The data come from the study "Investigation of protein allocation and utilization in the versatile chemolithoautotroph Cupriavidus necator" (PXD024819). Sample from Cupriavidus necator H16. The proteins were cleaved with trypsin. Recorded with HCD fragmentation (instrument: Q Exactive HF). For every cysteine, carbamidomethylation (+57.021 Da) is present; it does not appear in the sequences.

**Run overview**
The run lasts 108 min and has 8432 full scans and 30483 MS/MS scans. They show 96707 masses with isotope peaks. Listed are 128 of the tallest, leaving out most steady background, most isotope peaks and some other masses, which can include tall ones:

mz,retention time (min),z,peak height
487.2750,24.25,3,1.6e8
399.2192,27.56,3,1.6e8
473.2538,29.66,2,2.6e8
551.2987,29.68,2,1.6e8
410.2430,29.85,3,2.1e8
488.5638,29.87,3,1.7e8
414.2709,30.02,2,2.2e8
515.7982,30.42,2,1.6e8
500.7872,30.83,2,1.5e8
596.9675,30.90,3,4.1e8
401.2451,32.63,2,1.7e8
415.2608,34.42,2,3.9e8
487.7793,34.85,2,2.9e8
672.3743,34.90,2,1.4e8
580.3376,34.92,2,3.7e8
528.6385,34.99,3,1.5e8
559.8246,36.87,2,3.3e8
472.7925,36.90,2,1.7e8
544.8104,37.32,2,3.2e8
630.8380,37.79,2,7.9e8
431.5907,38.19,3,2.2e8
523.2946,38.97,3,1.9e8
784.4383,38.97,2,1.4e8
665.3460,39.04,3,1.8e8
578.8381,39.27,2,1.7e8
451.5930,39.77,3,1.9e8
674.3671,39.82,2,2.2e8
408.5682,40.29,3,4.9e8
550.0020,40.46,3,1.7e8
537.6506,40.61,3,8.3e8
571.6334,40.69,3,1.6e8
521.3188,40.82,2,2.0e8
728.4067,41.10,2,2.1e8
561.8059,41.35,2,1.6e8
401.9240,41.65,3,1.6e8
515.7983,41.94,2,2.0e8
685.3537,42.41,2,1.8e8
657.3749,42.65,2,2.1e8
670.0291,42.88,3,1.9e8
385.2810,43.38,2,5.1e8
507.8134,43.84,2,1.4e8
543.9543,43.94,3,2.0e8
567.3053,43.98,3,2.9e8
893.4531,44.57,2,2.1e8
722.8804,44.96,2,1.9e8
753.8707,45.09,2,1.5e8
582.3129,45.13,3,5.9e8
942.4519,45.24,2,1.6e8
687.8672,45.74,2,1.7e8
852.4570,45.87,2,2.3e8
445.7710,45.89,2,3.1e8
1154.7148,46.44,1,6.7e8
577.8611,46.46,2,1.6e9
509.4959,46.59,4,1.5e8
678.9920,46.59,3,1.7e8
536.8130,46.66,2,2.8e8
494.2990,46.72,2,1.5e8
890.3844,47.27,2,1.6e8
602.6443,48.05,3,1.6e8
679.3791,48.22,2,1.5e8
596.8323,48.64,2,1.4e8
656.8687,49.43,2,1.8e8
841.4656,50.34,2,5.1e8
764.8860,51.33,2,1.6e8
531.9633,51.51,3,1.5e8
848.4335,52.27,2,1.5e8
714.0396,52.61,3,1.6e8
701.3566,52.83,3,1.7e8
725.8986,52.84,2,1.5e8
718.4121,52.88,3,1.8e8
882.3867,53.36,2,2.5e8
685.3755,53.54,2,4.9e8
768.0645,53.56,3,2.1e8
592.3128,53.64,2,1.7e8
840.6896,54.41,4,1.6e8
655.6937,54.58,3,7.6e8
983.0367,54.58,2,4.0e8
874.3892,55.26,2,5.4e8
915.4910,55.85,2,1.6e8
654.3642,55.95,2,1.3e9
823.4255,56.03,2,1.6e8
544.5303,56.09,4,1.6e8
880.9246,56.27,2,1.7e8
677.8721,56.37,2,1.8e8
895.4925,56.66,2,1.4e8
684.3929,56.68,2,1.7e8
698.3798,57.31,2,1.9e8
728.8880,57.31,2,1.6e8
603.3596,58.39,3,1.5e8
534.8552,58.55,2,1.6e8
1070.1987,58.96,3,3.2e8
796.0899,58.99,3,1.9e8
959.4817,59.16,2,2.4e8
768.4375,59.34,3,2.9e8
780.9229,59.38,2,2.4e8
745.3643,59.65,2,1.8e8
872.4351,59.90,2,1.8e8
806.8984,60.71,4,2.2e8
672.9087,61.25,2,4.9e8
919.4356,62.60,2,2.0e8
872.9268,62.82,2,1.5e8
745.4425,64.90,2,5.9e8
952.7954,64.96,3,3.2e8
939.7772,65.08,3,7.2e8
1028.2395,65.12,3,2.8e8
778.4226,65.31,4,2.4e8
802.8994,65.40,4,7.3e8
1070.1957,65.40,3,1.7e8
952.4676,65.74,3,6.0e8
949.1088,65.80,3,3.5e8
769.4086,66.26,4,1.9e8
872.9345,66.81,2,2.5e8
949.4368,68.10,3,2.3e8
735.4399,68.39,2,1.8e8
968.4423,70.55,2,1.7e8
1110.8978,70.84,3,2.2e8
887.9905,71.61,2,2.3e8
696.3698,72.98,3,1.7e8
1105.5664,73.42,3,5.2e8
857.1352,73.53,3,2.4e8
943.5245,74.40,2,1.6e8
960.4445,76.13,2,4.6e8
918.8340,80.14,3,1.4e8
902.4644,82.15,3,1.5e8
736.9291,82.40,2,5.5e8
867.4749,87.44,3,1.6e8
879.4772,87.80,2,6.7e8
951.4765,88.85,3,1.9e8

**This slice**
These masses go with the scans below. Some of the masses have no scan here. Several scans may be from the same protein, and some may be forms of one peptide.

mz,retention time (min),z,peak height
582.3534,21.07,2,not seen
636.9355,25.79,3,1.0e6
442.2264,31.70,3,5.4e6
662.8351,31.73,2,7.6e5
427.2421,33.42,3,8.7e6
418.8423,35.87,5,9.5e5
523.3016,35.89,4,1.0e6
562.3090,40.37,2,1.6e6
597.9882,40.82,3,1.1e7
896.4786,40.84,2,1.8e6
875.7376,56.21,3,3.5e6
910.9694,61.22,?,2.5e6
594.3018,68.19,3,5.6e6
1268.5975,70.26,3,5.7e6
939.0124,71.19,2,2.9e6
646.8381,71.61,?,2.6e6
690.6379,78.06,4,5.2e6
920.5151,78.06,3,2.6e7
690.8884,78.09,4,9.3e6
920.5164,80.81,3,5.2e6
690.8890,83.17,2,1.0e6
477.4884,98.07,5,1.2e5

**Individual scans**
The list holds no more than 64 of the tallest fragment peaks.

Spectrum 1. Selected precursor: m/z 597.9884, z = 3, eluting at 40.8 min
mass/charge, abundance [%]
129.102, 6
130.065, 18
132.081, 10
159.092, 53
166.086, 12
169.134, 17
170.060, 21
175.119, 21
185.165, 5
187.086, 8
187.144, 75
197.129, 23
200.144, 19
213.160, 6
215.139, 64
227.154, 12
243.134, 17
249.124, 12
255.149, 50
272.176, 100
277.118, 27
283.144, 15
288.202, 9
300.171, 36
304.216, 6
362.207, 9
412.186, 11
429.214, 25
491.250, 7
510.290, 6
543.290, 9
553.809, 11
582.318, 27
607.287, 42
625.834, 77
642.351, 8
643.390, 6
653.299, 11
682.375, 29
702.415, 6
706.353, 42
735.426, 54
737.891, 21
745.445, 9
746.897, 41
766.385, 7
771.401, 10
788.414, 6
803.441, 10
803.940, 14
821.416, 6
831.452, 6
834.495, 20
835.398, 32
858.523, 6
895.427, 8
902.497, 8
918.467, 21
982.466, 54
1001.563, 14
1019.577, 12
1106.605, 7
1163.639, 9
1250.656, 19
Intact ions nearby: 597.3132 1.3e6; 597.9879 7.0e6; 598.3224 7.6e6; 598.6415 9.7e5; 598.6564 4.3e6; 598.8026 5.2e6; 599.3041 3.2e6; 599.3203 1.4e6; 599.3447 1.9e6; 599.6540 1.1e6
Peptide call: WLEISGSGQVHPNVLR
Probability correct: 99%
Protein: Phenylalanine--tRNA ligase alpha subunit (pheS, Q0KBY9)
Fragment assignments: 159.092 [imm. W], 175.119 [y1+], 185.165 [int(VL-CO)], 213.160 [int(VL)], 243.134 [int(LE)], 272.176 [a2+], 288.202 [y2+], 300.171 [b2+], 429.214 [b3+], 510.290 [y9++], 553.809 [y10++], 582.318 [y11++], 625.834 [y12++], 682.375 [y13++], 735.426 [y6+], 737.891 [y14-H2O++], 746.897 [y14++], 803.441 [y15++], 803.940 [y15++ 13C], 834.495 [y7+], 1019.577 [y9+], 1106.605 [y10+], 1250.656 [y12+]
Probably co-isolated: TLFEVGEM[Oxidation]VR/2 at m/z 598.80, with 215.139 [b2+], 362.207 [b3+], 491.250 [b4+], 607.287 [y5+], 706.353 [y6+], 835.398 [y7+], 982.466 [y8+]

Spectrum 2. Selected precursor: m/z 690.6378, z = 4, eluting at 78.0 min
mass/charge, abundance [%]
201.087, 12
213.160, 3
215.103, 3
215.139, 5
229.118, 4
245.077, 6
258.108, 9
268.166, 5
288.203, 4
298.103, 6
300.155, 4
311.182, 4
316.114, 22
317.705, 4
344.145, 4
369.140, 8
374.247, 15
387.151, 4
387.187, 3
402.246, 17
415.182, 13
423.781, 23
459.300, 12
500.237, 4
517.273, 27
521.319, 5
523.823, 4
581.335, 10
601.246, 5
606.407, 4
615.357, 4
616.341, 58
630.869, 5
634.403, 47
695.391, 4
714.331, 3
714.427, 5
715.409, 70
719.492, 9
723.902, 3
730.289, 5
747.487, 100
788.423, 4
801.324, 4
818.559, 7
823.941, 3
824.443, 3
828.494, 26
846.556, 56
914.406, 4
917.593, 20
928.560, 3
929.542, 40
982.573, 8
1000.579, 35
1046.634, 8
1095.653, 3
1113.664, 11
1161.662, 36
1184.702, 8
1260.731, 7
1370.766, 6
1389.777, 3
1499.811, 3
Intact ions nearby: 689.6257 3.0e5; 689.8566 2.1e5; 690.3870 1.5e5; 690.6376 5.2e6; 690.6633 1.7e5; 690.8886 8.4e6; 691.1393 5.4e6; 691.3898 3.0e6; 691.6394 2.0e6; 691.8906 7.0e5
Peptide call: LEPYLLATAARNPHVADVLVEIAQR
Probability correct: 25%
Protein: Aminoglycoside phosphotransferase family protein (DDK22_07780, A0A367PM94), if the peptide is right
Fragment assignments: 215.139 [a2+], 300.155 [y5-NH3++], 616.341 [b5+], 715.409 [y6+], 723.902 [y13++], 823.941 [b15++], 824.443 [b15++ 13C], 828.494 [y7+]

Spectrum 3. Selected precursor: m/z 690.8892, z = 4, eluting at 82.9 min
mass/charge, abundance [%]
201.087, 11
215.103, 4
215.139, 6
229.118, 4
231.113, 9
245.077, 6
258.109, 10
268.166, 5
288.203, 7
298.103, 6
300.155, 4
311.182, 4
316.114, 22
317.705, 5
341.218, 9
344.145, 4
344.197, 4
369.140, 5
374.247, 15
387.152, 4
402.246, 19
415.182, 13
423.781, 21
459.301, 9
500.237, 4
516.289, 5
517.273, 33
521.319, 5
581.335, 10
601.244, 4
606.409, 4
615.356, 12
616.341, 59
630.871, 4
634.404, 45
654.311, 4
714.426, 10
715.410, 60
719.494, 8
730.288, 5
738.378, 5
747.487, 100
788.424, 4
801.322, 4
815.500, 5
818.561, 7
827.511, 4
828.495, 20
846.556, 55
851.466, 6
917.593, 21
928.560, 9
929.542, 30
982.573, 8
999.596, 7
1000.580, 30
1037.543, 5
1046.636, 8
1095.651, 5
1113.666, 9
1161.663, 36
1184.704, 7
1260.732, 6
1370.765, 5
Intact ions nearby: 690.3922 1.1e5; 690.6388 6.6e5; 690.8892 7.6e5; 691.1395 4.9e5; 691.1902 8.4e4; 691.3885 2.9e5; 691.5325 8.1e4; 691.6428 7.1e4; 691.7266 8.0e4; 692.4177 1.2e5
Peptide call: LEPYLLATAARNPHVADVLVEIAQR at M+1
Probability correct: 45%
Protein: Aminoglycoside phosphotransferase family protein (DDK22_07780, A0A367PM94), if the peptide is right
Fragment assignments: 215.139 [a2+], 616.341 [b5+], 715.410 [y6+], 828.495 [y7+]

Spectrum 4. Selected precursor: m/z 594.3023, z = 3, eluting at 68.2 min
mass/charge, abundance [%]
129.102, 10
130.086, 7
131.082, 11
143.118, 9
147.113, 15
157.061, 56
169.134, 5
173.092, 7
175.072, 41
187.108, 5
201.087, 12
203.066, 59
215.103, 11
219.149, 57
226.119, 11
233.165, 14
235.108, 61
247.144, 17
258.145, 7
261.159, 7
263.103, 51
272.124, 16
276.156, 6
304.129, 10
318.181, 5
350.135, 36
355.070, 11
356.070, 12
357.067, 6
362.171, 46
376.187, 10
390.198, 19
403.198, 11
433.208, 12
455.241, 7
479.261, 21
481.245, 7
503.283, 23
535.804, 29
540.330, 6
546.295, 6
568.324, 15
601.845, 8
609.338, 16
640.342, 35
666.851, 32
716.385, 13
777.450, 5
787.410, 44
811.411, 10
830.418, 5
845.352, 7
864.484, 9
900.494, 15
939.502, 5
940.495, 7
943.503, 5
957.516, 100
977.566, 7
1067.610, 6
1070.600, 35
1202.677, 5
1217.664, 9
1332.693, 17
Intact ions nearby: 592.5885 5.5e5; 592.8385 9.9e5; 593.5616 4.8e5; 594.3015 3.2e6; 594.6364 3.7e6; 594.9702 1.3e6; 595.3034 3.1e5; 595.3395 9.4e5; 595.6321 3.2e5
Peptide call: SDFVDFLGLFHLNEK
Probability correct: 99%
Protein: Nicotinate phosphoribosyltransferase (pncB, Q0K8J9)
Fragment assignments: 129.102 [y1-H2O+], 130.086 [y1-NH3+], 147.113 [y1+], 175.072 [a2+], 187.108 [int(VD-CO)], 203.066 [b2+], 215.103 [int(VD)], 219.149 [int(FV-CO)], 233.165 [int(FL-CO)], 235.108 [int(DF-CO)], 247.144 [int(FV)], 258.145 [y2-H2O+], 261.159 [int(FL)], 263.103 [int(DF)], 276.156 [y2+], 318.181 [int(FLG)], 350.135 [b3+], 362.171 [int(DFV)], 376.187 [int(DFL)], 390.198 [y3+], 433.208 [int(DFLG)], 455.241 [int(GLFH)], 479.261 [y8++], 503.283 [y4+], 535.804 [y9++], 609.338 [y10++], 640.342 [y5+], 666.851 [y11++], 716.385 [y12++], 787.410 [y6+], 900.494 [y7+], 939.502 [y8-H2O+], 940.495 [y8-NH3+], 957.516 [y8+], 1070.600 [y9+], 1217.664 [y10+], 1332.693 [y11+]

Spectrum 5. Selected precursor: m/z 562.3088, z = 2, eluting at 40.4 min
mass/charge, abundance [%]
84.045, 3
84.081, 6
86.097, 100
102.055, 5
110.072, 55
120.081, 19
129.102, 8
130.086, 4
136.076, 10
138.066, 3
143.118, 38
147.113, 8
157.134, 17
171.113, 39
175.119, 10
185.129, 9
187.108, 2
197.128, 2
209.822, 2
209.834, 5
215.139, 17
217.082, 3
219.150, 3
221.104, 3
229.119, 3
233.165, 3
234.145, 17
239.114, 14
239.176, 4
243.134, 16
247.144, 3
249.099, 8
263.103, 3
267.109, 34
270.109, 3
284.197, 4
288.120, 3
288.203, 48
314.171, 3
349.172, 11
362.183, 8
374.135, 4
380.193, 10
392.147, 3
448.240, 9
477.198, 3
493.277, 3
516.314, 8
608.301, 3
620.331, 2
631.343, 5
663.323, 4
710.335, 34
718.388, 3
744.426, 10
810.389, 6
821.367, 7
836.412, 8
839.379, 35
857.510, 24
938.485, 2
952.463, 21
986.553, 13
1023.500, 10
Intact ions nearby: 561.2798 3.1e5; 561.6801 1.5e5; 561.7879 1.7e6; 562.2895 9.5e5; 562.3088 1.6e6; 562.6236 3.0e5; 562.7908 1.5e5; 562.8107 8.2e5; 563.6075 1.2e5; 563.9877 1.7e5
Peptide call: HEIIDLDLR
Probability correct: 99%
Protein: 7-cyano-7-deazaguanine synthase (queC, Q0K7W8)
Fragment assignments: 84.045 [imm. E-H2O], 86.097 [imm. L/I], 102.055 [imm. E], 110.072 [imm. H], 175.119 [y1+], 215.139 [int(EI-CO)], 229.119 [int(ID)], 239.114 [a2+], 243.134 [int(EI)], 247.144 [b4++], 249.099 [b2-H2O+], 267.109 [b2+], 288.203 [y2+], 362.183 [b3-H2O+], 380.193 [b3+], 493.277 [b4+], 516.314 [y4+], 608.301 [b5+], 631.343 [y5+], 744.426 [y6+], 836.412 [b7+], 857.510 [y7+], 986.553 [y8+]

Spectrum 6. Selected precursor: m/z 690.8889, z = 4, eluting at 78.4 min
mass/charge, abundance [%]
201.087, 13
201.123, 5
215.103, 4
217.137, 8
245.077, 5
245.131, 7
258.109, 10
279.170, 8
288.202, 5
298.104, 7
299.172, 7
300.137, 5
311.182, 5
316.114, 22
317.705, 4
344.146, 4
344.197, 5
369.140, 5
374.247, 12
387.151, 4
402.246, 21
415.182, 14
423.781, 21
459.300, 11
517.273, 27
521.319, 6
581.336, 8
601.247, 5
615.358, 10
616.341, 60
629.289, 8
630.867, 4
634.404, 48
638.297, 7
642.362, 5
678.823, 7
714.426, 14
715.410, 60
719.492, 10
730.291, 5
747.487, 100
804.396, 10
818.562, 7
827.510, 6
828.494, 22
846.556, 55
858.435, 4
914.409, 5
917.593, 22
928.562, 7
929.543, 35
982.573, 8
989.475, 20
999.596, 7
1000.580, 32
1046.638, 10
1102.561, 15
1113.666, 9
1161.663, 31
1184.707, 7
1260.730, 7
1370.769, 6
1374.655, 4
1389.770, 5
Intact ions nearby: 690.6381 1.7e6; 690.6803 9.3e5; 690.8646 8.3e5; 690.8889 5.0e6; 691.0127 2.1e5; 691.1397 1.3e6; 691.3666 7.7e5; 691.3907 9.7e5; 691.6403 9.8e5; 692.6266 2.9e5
Peptide call: LEPYLLATAARNPHVADVLVEIAQR at M+1
Probability correct: 60%
Protein: Aminoglycoside phosphotransferase family protein (DDK22_07780, A0A367PM94), if the peptide is right
Fragment assignments: 616.341 [b5+], 715.410 [y6+], 828.494 [y7+]

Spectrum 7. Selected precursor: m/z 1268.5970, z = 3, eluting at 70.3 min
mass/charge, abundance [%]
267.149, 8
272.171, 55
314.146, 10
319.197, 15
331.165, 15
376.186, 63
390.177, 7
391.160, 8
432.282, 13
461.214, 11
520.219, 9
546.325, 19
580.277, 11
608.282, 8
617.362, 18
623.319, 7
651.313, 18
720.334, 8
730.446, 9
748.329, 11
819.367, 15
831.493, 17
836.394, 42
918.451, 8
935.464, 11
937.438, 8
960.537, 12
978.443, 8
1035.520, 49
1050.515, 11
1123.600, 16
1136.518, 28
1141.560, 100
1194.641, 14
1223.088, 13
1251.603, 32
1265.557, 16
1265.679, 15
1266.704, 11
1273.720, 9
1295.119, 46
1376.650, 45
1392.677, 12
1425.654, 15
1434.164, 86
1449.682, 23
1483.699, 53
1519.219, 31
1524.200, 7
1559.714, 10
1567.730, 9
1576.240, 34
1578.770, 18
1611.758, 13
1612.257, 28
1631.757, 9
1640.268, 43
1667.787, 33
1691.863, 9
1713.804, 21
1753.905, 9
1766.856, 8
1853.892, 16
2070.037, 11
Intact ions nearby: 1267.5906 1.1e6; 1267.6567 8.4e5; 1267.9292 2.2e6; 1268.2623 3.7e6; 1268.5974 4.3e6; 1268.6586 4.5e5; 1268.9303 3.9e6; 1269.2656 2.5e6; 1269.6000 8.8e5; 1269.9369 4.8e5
Peptide call: DLFFGANAVDYSGYPDCRPEYVAAYETLANLATK at M+2
Probability correct: 99%
Protein: 7-cyano-7-deazaguanine synthase (queC, Q0K7W8)
Fragment assignments: 314.146 [int(GANA)], 319.197 [y3+], 376.186 [b3+], 390.177 [int(FGAN)], 432.282 [y4+], 546.325 [y5+], 580.277 [b5+], 617.362 [y6+], 623.319 [a6+], 651.313 [b6+], 730.446 [y7+], 748.329 [b7-NH3+], 819.367 [b8-NH3+], 831.493 [y8+], 836.394 [b8+], 935.464 [b9+], 960.537 [y9+], 1035.520 [y18++], 1123.600 [y10+], 1141.560 [y20++], 1194.641 [y11+], 1223.088 [y21++], 1251.603 [y22++], 1265.679 [y12+], 1295.119 [y23++], 1376.650 [y24++], 1425.654 [y25-NH3++], 1434.164 [y25++], 1483.699 [y26++], 1519.219 [y27++], 1567.730 [y28-NH3++], 1576.240 [y28++], 1611.758 [y29++], 1612.257 [y29++ 13C], 1631.757 [y30-NH3++], 1640.268 [y30++], 1713.804 [y31++], 1753.905 [y16+], 2070.037 [y18+]

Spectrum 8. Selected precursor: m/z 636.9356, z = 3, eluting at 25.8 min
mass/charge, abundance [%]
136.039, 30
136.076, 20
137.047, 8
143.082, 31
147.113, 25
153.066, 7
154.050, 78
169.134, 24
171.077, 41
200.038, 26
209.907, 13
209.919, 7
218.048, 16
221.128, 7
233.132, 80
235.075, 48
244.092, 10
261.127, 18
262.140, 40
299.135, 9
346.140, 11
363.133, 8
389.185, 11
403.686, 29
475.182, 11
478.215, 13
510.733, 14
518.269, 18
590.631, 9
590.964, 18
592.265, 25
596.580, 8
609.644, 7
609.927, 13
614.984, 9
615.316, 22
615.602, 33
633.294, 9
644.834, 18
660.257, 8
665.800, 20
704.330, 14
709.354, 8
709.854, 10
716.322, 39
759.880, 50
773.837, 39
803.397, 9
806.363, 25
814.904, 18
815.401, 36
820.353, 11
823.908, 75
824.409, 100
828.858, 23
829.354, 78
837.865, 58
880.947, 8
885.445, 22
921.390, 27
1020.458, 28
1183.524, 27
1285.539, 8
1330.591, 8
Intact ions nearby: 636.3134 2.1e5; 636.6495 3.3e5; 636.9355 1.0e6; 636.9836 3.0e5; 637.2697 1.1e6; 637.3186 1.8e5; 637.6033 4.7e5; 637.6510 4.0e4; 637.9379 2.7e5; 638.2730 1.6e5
Peptide call: SM[Oxidation]QDTFYVDGRDSEDK
Probability correct: 99%
Protein: Phenylalanine--tRNA ligase alpha subunit (pheS, Q0KBY9)
Fragment assignments: 136.076 [imm. Y], 147.113 [y1+], 171.077 [b2-CH4SO+], 235.075 [b2+], 262.140 [y2+], 299.135 [b3-CH4SO+], 363.133 [b3+], 403.686 [y7++], 478.215 [y4+], 510.733 [y9++], 592.265 [y10++], 615.602 [precursor-CH4SO+++], 665.800 [y11++], 716.322 [y12++], 773.837 [y13++], 806.363 [y7+], 828.858 [y14-H2O++], 829.354 [y14-NH3++], 837.865 [y14++], 921.390 [y8+], 1020.458 [y9+], 1183.524 [y10+], 1330.591 [y11+]
Probably co-isolated: M[Oxidation]IQTESRLEVADNTGAR/3 at m/z 636.31, with 261.127 [b2+], 389.185 [b3+], 518.269 [y5+], 633.294 [y6+], 704.330 [y7+], 803.397 [y8+]

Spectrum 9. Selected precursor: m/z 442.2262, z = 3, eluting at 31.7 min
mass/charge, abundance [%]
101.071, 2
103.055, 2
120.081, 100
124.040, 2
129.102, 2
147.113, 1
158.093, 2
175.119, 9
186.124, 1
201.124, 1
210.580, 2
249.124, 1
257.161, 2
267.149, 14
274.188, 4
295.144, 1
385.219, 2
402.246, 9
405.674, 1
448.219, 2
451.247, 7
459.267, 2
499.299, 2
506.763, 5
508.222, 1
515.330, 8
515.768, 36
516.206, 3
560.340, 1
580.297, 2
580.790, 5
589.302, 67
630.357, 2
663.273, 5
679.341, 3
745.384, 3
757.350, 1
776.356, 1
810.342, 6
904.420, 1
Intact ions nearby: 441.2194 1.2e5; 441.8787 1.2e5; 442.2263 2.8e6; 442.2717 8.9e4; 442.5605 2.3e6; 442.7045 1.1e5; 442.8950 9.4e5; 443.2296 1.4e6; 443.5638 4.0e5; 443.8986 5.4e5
Peptide call: FFERDDIQVR
Probability correct: 99%
Protein: Phenylalanine--tRNA ligase alpha subunit (pheS, Q0KBY9)
Fragment assignments: 101.071 [imm. Q], 120.081 [imm. F], 158.093 [y1-NH3+], 175.119 [y1+], 257.161 [y2-NH3+], 267.149 [a2+], 274.188 [y2+], 295.144 [b2+], 385.219 [y3-NH3+], 402.246 [y3+], 405.674 [b6++], 451.247 [y7++], 506.763 [y8-H2O++], 515.330 [y4+], 515.768 [y8++], 516.206 [int(ERDD)], 580.790 [y9-NH3++], 589.302 [y9++], 630.357 [y5+], 745.384 [y6+], 810.342 [b6+]

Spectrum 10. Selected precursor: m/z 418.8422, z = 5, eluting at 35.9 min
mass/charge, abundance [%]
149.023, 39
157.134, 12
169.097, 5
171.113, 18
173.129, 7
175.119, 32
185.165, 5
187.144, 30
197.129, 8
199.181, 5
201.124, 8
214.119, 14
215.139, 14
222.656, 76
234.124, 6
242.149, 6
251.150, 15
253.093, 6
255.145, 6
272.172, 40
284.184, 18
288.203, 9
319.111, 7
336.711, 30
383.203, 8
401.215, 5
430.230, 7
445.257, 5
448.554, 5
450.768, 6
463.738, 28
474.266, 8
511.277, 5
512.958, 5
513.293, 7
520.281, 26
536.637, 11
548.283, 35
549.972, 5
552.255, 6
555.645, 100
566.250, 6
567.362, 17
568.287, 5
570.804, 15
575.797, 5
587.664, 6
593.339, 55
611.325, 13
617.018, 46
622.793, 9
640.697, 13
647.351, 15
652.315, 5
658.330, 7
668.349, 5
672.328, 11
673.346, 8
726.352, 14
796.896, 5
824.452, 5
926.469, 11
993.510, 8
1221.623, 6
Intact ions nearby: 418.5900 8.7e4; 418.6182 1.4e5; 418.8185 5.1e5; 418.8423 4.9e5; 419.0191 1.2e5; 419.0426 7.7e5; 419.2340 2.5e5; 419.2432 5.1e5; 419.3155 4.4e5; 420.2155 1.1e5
Peptide call: VAAALGATRHEIIDLDLRR
Probability correct: 99%
Protein: 7-cyano-7-deazaguanine synthase (queC, Q0K7W8)
Fragment assignments: 171.113 [b2+], 175.119 [y1+], 214.119 [int(AAA)], 222.656 [y3++], 242.149 [b3+], 336.711 [y5++], 450.768 [y7++], 512.958 [y12+++], 513.293 [y12+++ 13C], 536.637 [y13+++], 555.645 [y14+++], 593.339 [y15+++], 617.018 [y16+++], 640.697 [y17+++], 824.452 [y14-NH3++]
Probably co-isolated: LTLSIDHGELR/3 at m/z 418.57, with 215.139 [b2+], 288.203 [y2+], 474.266 [y4+], 611.325 [y5+], 726.352 [y6+], 926.469 [y8+]

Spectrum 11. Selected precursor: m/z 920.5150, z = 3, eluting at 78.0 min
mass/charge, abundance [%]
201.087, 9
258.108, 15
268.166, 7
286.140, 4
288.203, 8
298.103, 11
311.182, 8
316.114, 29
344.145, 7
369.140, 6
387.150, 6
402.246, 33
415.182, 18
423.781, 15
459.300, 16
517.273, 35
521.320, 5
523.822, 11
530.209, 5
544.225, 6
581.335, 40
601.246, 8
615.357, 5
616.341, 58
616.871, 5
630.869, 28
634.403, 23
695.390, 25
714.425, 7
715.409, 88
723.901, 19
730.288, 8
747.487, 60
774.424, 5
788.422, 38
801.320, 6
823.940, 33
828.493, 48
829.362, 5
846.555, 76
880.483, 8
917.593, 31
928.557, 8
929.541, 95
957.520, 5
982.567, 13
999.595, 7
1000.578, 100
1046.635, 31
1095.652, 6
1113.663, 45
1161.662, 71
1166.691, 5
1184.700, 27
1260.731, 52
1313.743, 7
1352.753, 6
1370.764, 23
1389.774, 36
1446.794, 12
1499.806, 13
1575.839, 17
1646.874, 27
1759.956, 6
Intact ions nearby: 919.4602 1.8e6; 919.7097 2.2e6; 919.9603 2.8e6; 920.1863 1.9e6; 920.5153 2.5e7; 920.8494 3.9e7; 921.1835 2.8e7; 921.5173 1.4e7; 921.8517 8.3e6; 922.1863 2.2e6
Peptide call: not identified

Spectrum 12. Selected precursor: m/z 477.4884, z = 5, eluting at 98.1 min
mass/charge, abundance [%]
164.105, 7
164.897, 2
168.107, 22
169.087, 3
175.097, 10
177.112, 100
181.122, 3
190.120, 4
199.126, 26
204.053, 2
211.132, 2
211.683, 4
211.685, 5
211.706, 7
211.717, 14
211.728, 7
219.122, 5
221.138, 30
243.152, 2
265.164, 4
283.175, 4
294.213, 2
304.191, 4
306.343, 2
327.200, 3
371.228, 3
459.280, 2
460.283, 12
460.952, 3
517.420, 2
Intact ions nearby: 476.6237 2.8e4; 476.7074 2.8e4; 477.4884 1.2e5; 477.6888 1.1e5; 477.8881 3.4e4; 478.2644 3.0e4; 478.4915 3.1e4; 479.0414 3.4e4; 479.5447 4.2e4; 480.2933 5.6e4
Peptide call: not identified

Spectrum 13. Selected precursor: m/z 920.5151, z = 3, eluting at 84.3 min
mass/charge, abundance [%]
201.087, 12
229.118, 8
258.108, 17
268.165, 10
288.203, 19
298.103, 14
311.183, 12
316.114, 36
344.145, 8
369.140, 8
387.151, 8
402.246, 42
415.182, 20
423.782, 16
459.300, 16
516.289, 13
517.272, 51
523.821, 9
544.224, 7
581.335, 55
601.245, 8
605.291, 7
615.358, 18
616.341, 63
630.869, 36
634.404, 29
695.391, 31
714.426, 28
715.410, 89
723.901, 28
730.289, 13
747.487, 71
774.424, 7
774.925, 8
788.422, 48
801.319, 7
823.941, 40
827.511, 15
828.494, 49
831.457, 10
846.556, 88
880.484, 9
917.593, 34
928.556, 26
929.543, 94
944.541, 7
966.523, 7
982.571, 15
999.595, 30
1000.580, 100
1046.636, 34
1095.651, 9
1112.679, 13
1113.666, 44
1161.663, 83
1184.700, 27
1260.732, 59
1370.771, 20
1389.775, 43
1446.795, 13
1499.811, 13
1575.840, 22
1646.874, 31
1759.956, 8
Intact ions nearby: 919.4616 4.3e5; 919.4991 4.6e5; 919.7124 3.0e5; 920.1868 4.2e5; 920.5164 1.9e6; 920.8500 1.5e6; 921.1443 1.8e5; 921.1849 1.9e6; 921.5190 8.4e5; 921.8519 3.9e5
Peptide call: LEPYLLATAARNPHVADVLVEIAQR
Probability correct: 35%
Protein: Aminoglycoside phosphotransferase family protein (DDK22_07780, A0A367PM94), if the peptide is right
Fragment assignments: 616.341 [b5+], 715.410 [y6+], 723.901 [y13++], 774.424 [b14++], 774.925 [b14++ 13C], 823.941 [b15++], 828.494 [y7+], 966.523 [b18++], 1446.795 [y13+], 1646.874 [b15+]

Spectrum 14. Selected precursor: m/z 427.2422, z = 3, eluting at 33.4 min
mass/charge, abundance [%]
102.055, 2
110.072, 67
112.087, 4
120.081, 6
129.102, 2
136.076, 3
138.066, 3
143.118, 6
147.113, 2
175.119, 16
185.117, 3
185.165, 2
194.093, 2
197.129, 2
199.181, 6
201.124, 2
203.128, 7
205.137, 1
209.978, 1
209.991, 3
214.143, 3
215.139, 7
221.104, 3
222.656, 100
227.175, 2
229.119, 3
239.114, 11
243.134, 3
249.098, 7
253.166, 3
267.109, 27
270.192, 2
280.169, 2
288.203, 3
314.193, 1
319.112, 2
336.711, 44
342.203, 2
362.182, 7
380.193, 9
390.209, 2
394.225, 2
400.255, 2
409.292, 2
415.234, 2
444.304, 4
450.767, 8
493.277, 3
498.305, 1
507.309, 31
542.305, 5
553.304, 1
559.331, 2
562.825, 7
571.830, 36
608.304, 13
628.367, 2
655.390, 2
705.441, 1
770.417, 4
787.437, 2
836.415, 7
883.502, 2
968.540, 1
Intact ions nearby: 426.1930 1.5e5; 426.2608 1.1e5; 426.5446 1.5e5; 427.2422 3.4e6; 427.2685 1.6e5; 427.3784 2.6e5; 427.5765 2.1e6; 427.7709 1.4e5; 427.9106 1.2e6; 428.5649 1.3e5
Relative to scan 5, the neutral mass is about 156.10 Da heavier. Shared peaks include that scan's b2+, b3+, b4+, b5+, b7+ and y1+. Shifted by that mass: scan 5's y2+ to 444.304 (y3+ here), y5+ to 787.437 (y6+ here).
Peptide call: HEIIDLDLRR
Probability correct: 99%
Protein: 7-cyano-7-deazaguanine synthase (queC, Q0K7W8)
Fragment assignments: 102.055 [imm. E], 110.072 [imm. H], 112.087 [imm. R-NH3], 175.119 [y1+], 199.181 [int(II-CO)], 201.124 [int(ID-CO)], 214.143 [y3-NH3++], 215.139 [int(EI-CO)], 222.656 [y3++], 227.175 [int(II)], 229.119 [int(ID)], 239.114 [a2+], 243.134 [int(EI)], 249.098 [b2-H2O+], 267.109 [b2+], 270.192 [int(LR)], 280.169 [y4++], 314.193 [y2-NH3+], 336.711 [y5++], 342.203 [int(IID)], 362.182 [b3-H2O+], 380.193 [b3+], 394.225 [y6++], 444.304 [y3+], 450.767 [y7++], 493.277 [b4+], 498.305 [y8-H2O++], 507.309 [y8++], 542.305 [y4-NH3+], 553.304 [b9++], 559.331 [y4+], 562.825 [y9-H2O++], 571.830 [y9++], 608.304 [b5+], 655.390 [y5-NH3+], 770.417 [y6-NH3+], 787.437 [y6+], 836.415 [b7+], 883.502 [y7-NH3+]

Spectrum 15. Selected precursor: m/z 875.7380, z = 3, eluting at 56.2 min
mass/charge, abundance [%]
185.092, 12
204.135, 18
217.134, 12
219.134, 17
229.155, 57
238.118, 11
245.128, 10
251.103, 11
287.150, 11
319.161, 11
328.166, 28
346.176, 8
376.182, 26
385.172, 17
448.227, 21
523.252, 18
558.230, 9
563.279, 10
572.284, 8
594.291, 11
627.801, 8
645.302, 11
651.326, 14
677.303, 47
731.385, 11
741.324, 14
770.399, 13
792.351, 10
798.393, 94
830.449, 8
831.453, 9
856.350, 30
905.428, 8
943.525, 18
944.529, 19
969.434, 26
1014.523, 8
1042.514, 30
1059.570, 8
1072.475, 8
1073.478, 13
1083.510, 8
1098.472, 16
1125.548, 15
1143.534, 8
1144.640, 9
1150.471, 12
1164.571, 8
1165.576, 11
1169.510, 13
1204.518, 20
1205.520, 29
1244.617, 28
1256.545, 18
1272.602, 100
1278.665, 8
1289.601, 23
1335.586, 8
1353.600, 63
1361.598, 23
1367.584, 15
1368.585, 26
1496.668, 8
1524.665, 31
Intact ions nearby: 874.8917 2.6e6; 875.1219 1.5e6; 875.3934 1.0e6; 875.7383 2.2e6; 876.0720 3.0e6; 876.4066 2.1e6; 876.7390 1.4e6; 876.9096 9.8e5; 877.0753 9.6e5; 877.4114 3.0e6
Peptide call: FRPSYFPFTEPSAEIDM[Oxidation]AFGN[Deamidated]GK
Probability correct: 99%
Protein: Phenylalanine--tRNA ligase alpha subunit (pheS, Q0KBY9)
Fragment assignments: 185.092 [int(PS)], 204.135 [y2+], 217.134 [int(FP-CO)], 245.128 [int(FP)], 251.103 [int(SY)], 287.150 [b2-NH3+], 319.161 [y3+], 328.166 [int(PFT-H2O)], 346.176 [int(PFT)], 376.182 [y4+], 385.172 [int(EPSA)], 448.227 [b7++], 523.252 [y5+], 563.279 [b9-H2O++], 572.284 [b9++], 594.291 [y6+], 627.801 [b10-H2O++], 645.302 [y13-CH4SO++], 651.326 [b5+], 677.303 [y13++], 741.324 [y7+], 770.399 [a6+], 792.351 [y15++], 798.393 [b6+], 856.350 [y8+], 969.434 [y9+], 1014.523 [a8+], 1042.514 [b8+], 1098.472 [y10+], 1125.548 [b9-H2O+], 1169.510 [y11+], 1244.617 [a10+], 1256.545 [y12+], 1272.602 [b10+], 1289.601 [y13-CH4SO+], 1335.586 [y13-H2O+], 1353.600 [y13+]

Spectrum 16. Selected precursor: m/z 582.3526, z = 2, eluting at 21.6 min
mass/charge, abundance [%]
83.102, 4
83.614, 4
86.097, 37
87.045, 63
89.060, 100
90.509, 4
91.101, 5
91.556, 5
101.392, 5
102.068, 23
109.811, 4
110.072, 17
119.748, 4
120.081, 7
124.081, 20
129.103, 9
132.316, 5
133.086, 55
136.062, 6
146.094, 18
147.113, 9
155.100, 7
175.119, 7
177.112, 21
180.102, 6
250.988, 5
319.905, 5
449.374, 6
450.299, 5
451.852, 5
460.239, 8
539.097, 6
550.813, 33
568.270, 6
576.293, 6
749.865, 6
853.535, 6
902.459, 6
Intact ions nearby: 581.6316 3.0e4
Peptide call: no peptide assigned

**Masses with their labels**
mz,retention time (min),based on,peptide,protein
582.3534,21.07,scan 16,unlabelled,-
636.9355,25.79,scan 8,SM[Oxidation]QDTFYVDGRDSEDK,pheS
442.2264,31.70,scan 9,FFERDDIQVR,pheS
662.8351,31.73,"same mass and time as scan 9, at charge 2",FFERDDIQVR,pheS
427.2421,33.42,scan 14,HEIIDLDLRR,queC
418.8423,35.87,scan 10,VAAALGATRHEIIDLDLRR,queC
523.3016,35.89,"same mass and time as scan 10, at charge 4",VAAALGATRHEIIDLDLRR,queC
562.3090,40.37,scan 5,HEIIDLDLR,queC
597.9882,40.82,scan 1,WLEISGSGQVHPNVLR,pheS
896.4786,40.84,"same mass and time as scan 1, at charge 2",WLEISGSGQVHPNVLR,pheS
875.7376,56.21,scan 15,FRPSYFPFTEPSAEIDM[Oxidation]AFGN[Deamidated]GK,pheS
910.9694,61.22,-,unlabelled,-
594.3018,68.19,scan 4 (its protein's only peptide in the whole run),SDFVDFLGLFHLNEK,pncB (rests on one peptide)
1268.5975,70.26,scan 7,DLFFGANAVDYSGYPDCRPEYVAAYETLANLATK at M+2,queC
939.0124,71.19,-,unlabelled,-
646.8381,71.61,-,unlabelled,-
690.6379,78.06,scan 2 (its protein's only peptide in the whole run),LEPYLLATAARNPHVADVLVEIAQR (only a guess),"Aminoglycoside phosphotransferase family protein (A0A367PM94), if the peptide is right (rests on one peptide)"
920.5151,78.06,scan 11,unlabelled,-
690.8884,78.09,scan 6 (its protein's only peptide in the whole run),LEPYLLATAARNPHVADVLVEIAQR at M+1 (uncertain),"Aminoglycoside phosphotransferase family protein (A0A367PM94), if the peptide is right (rests on one peptide)"
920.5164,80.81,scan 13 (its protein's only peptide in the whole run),LEPYLLATAARNPHVADVLVEIAQR (only a guess),"Aminoglycoside phosphotransferase family protein (A0A367PM94), if the peptide is right (rests on one peptide)"
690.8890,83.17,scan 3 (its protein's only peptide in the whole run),LEPYLLATAARNPHVADVLVEIAQR at M+1 (only a guess),"Aminoglycoside phosphotransferase family protein (A0A367PM94), if the peptide is right (rests on one peptide)"
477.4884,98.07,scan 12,unlabelled,-

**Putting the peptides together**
- Scans 1, 8, 9 and 15: 4 peptides of Phenylalanine--tRNA ligase alpha subunit (pheS, Q0KBY9). These scans cover residues 154-169 and 249-297 of its 343 residues.
- Scans 5, 7, 10 and 14: 4 peptides of 7-cyano-7-deazaguanine synthase (queC, Q0K7W8). These scans cover residues 50-68 and 117-150 of its 227 residues.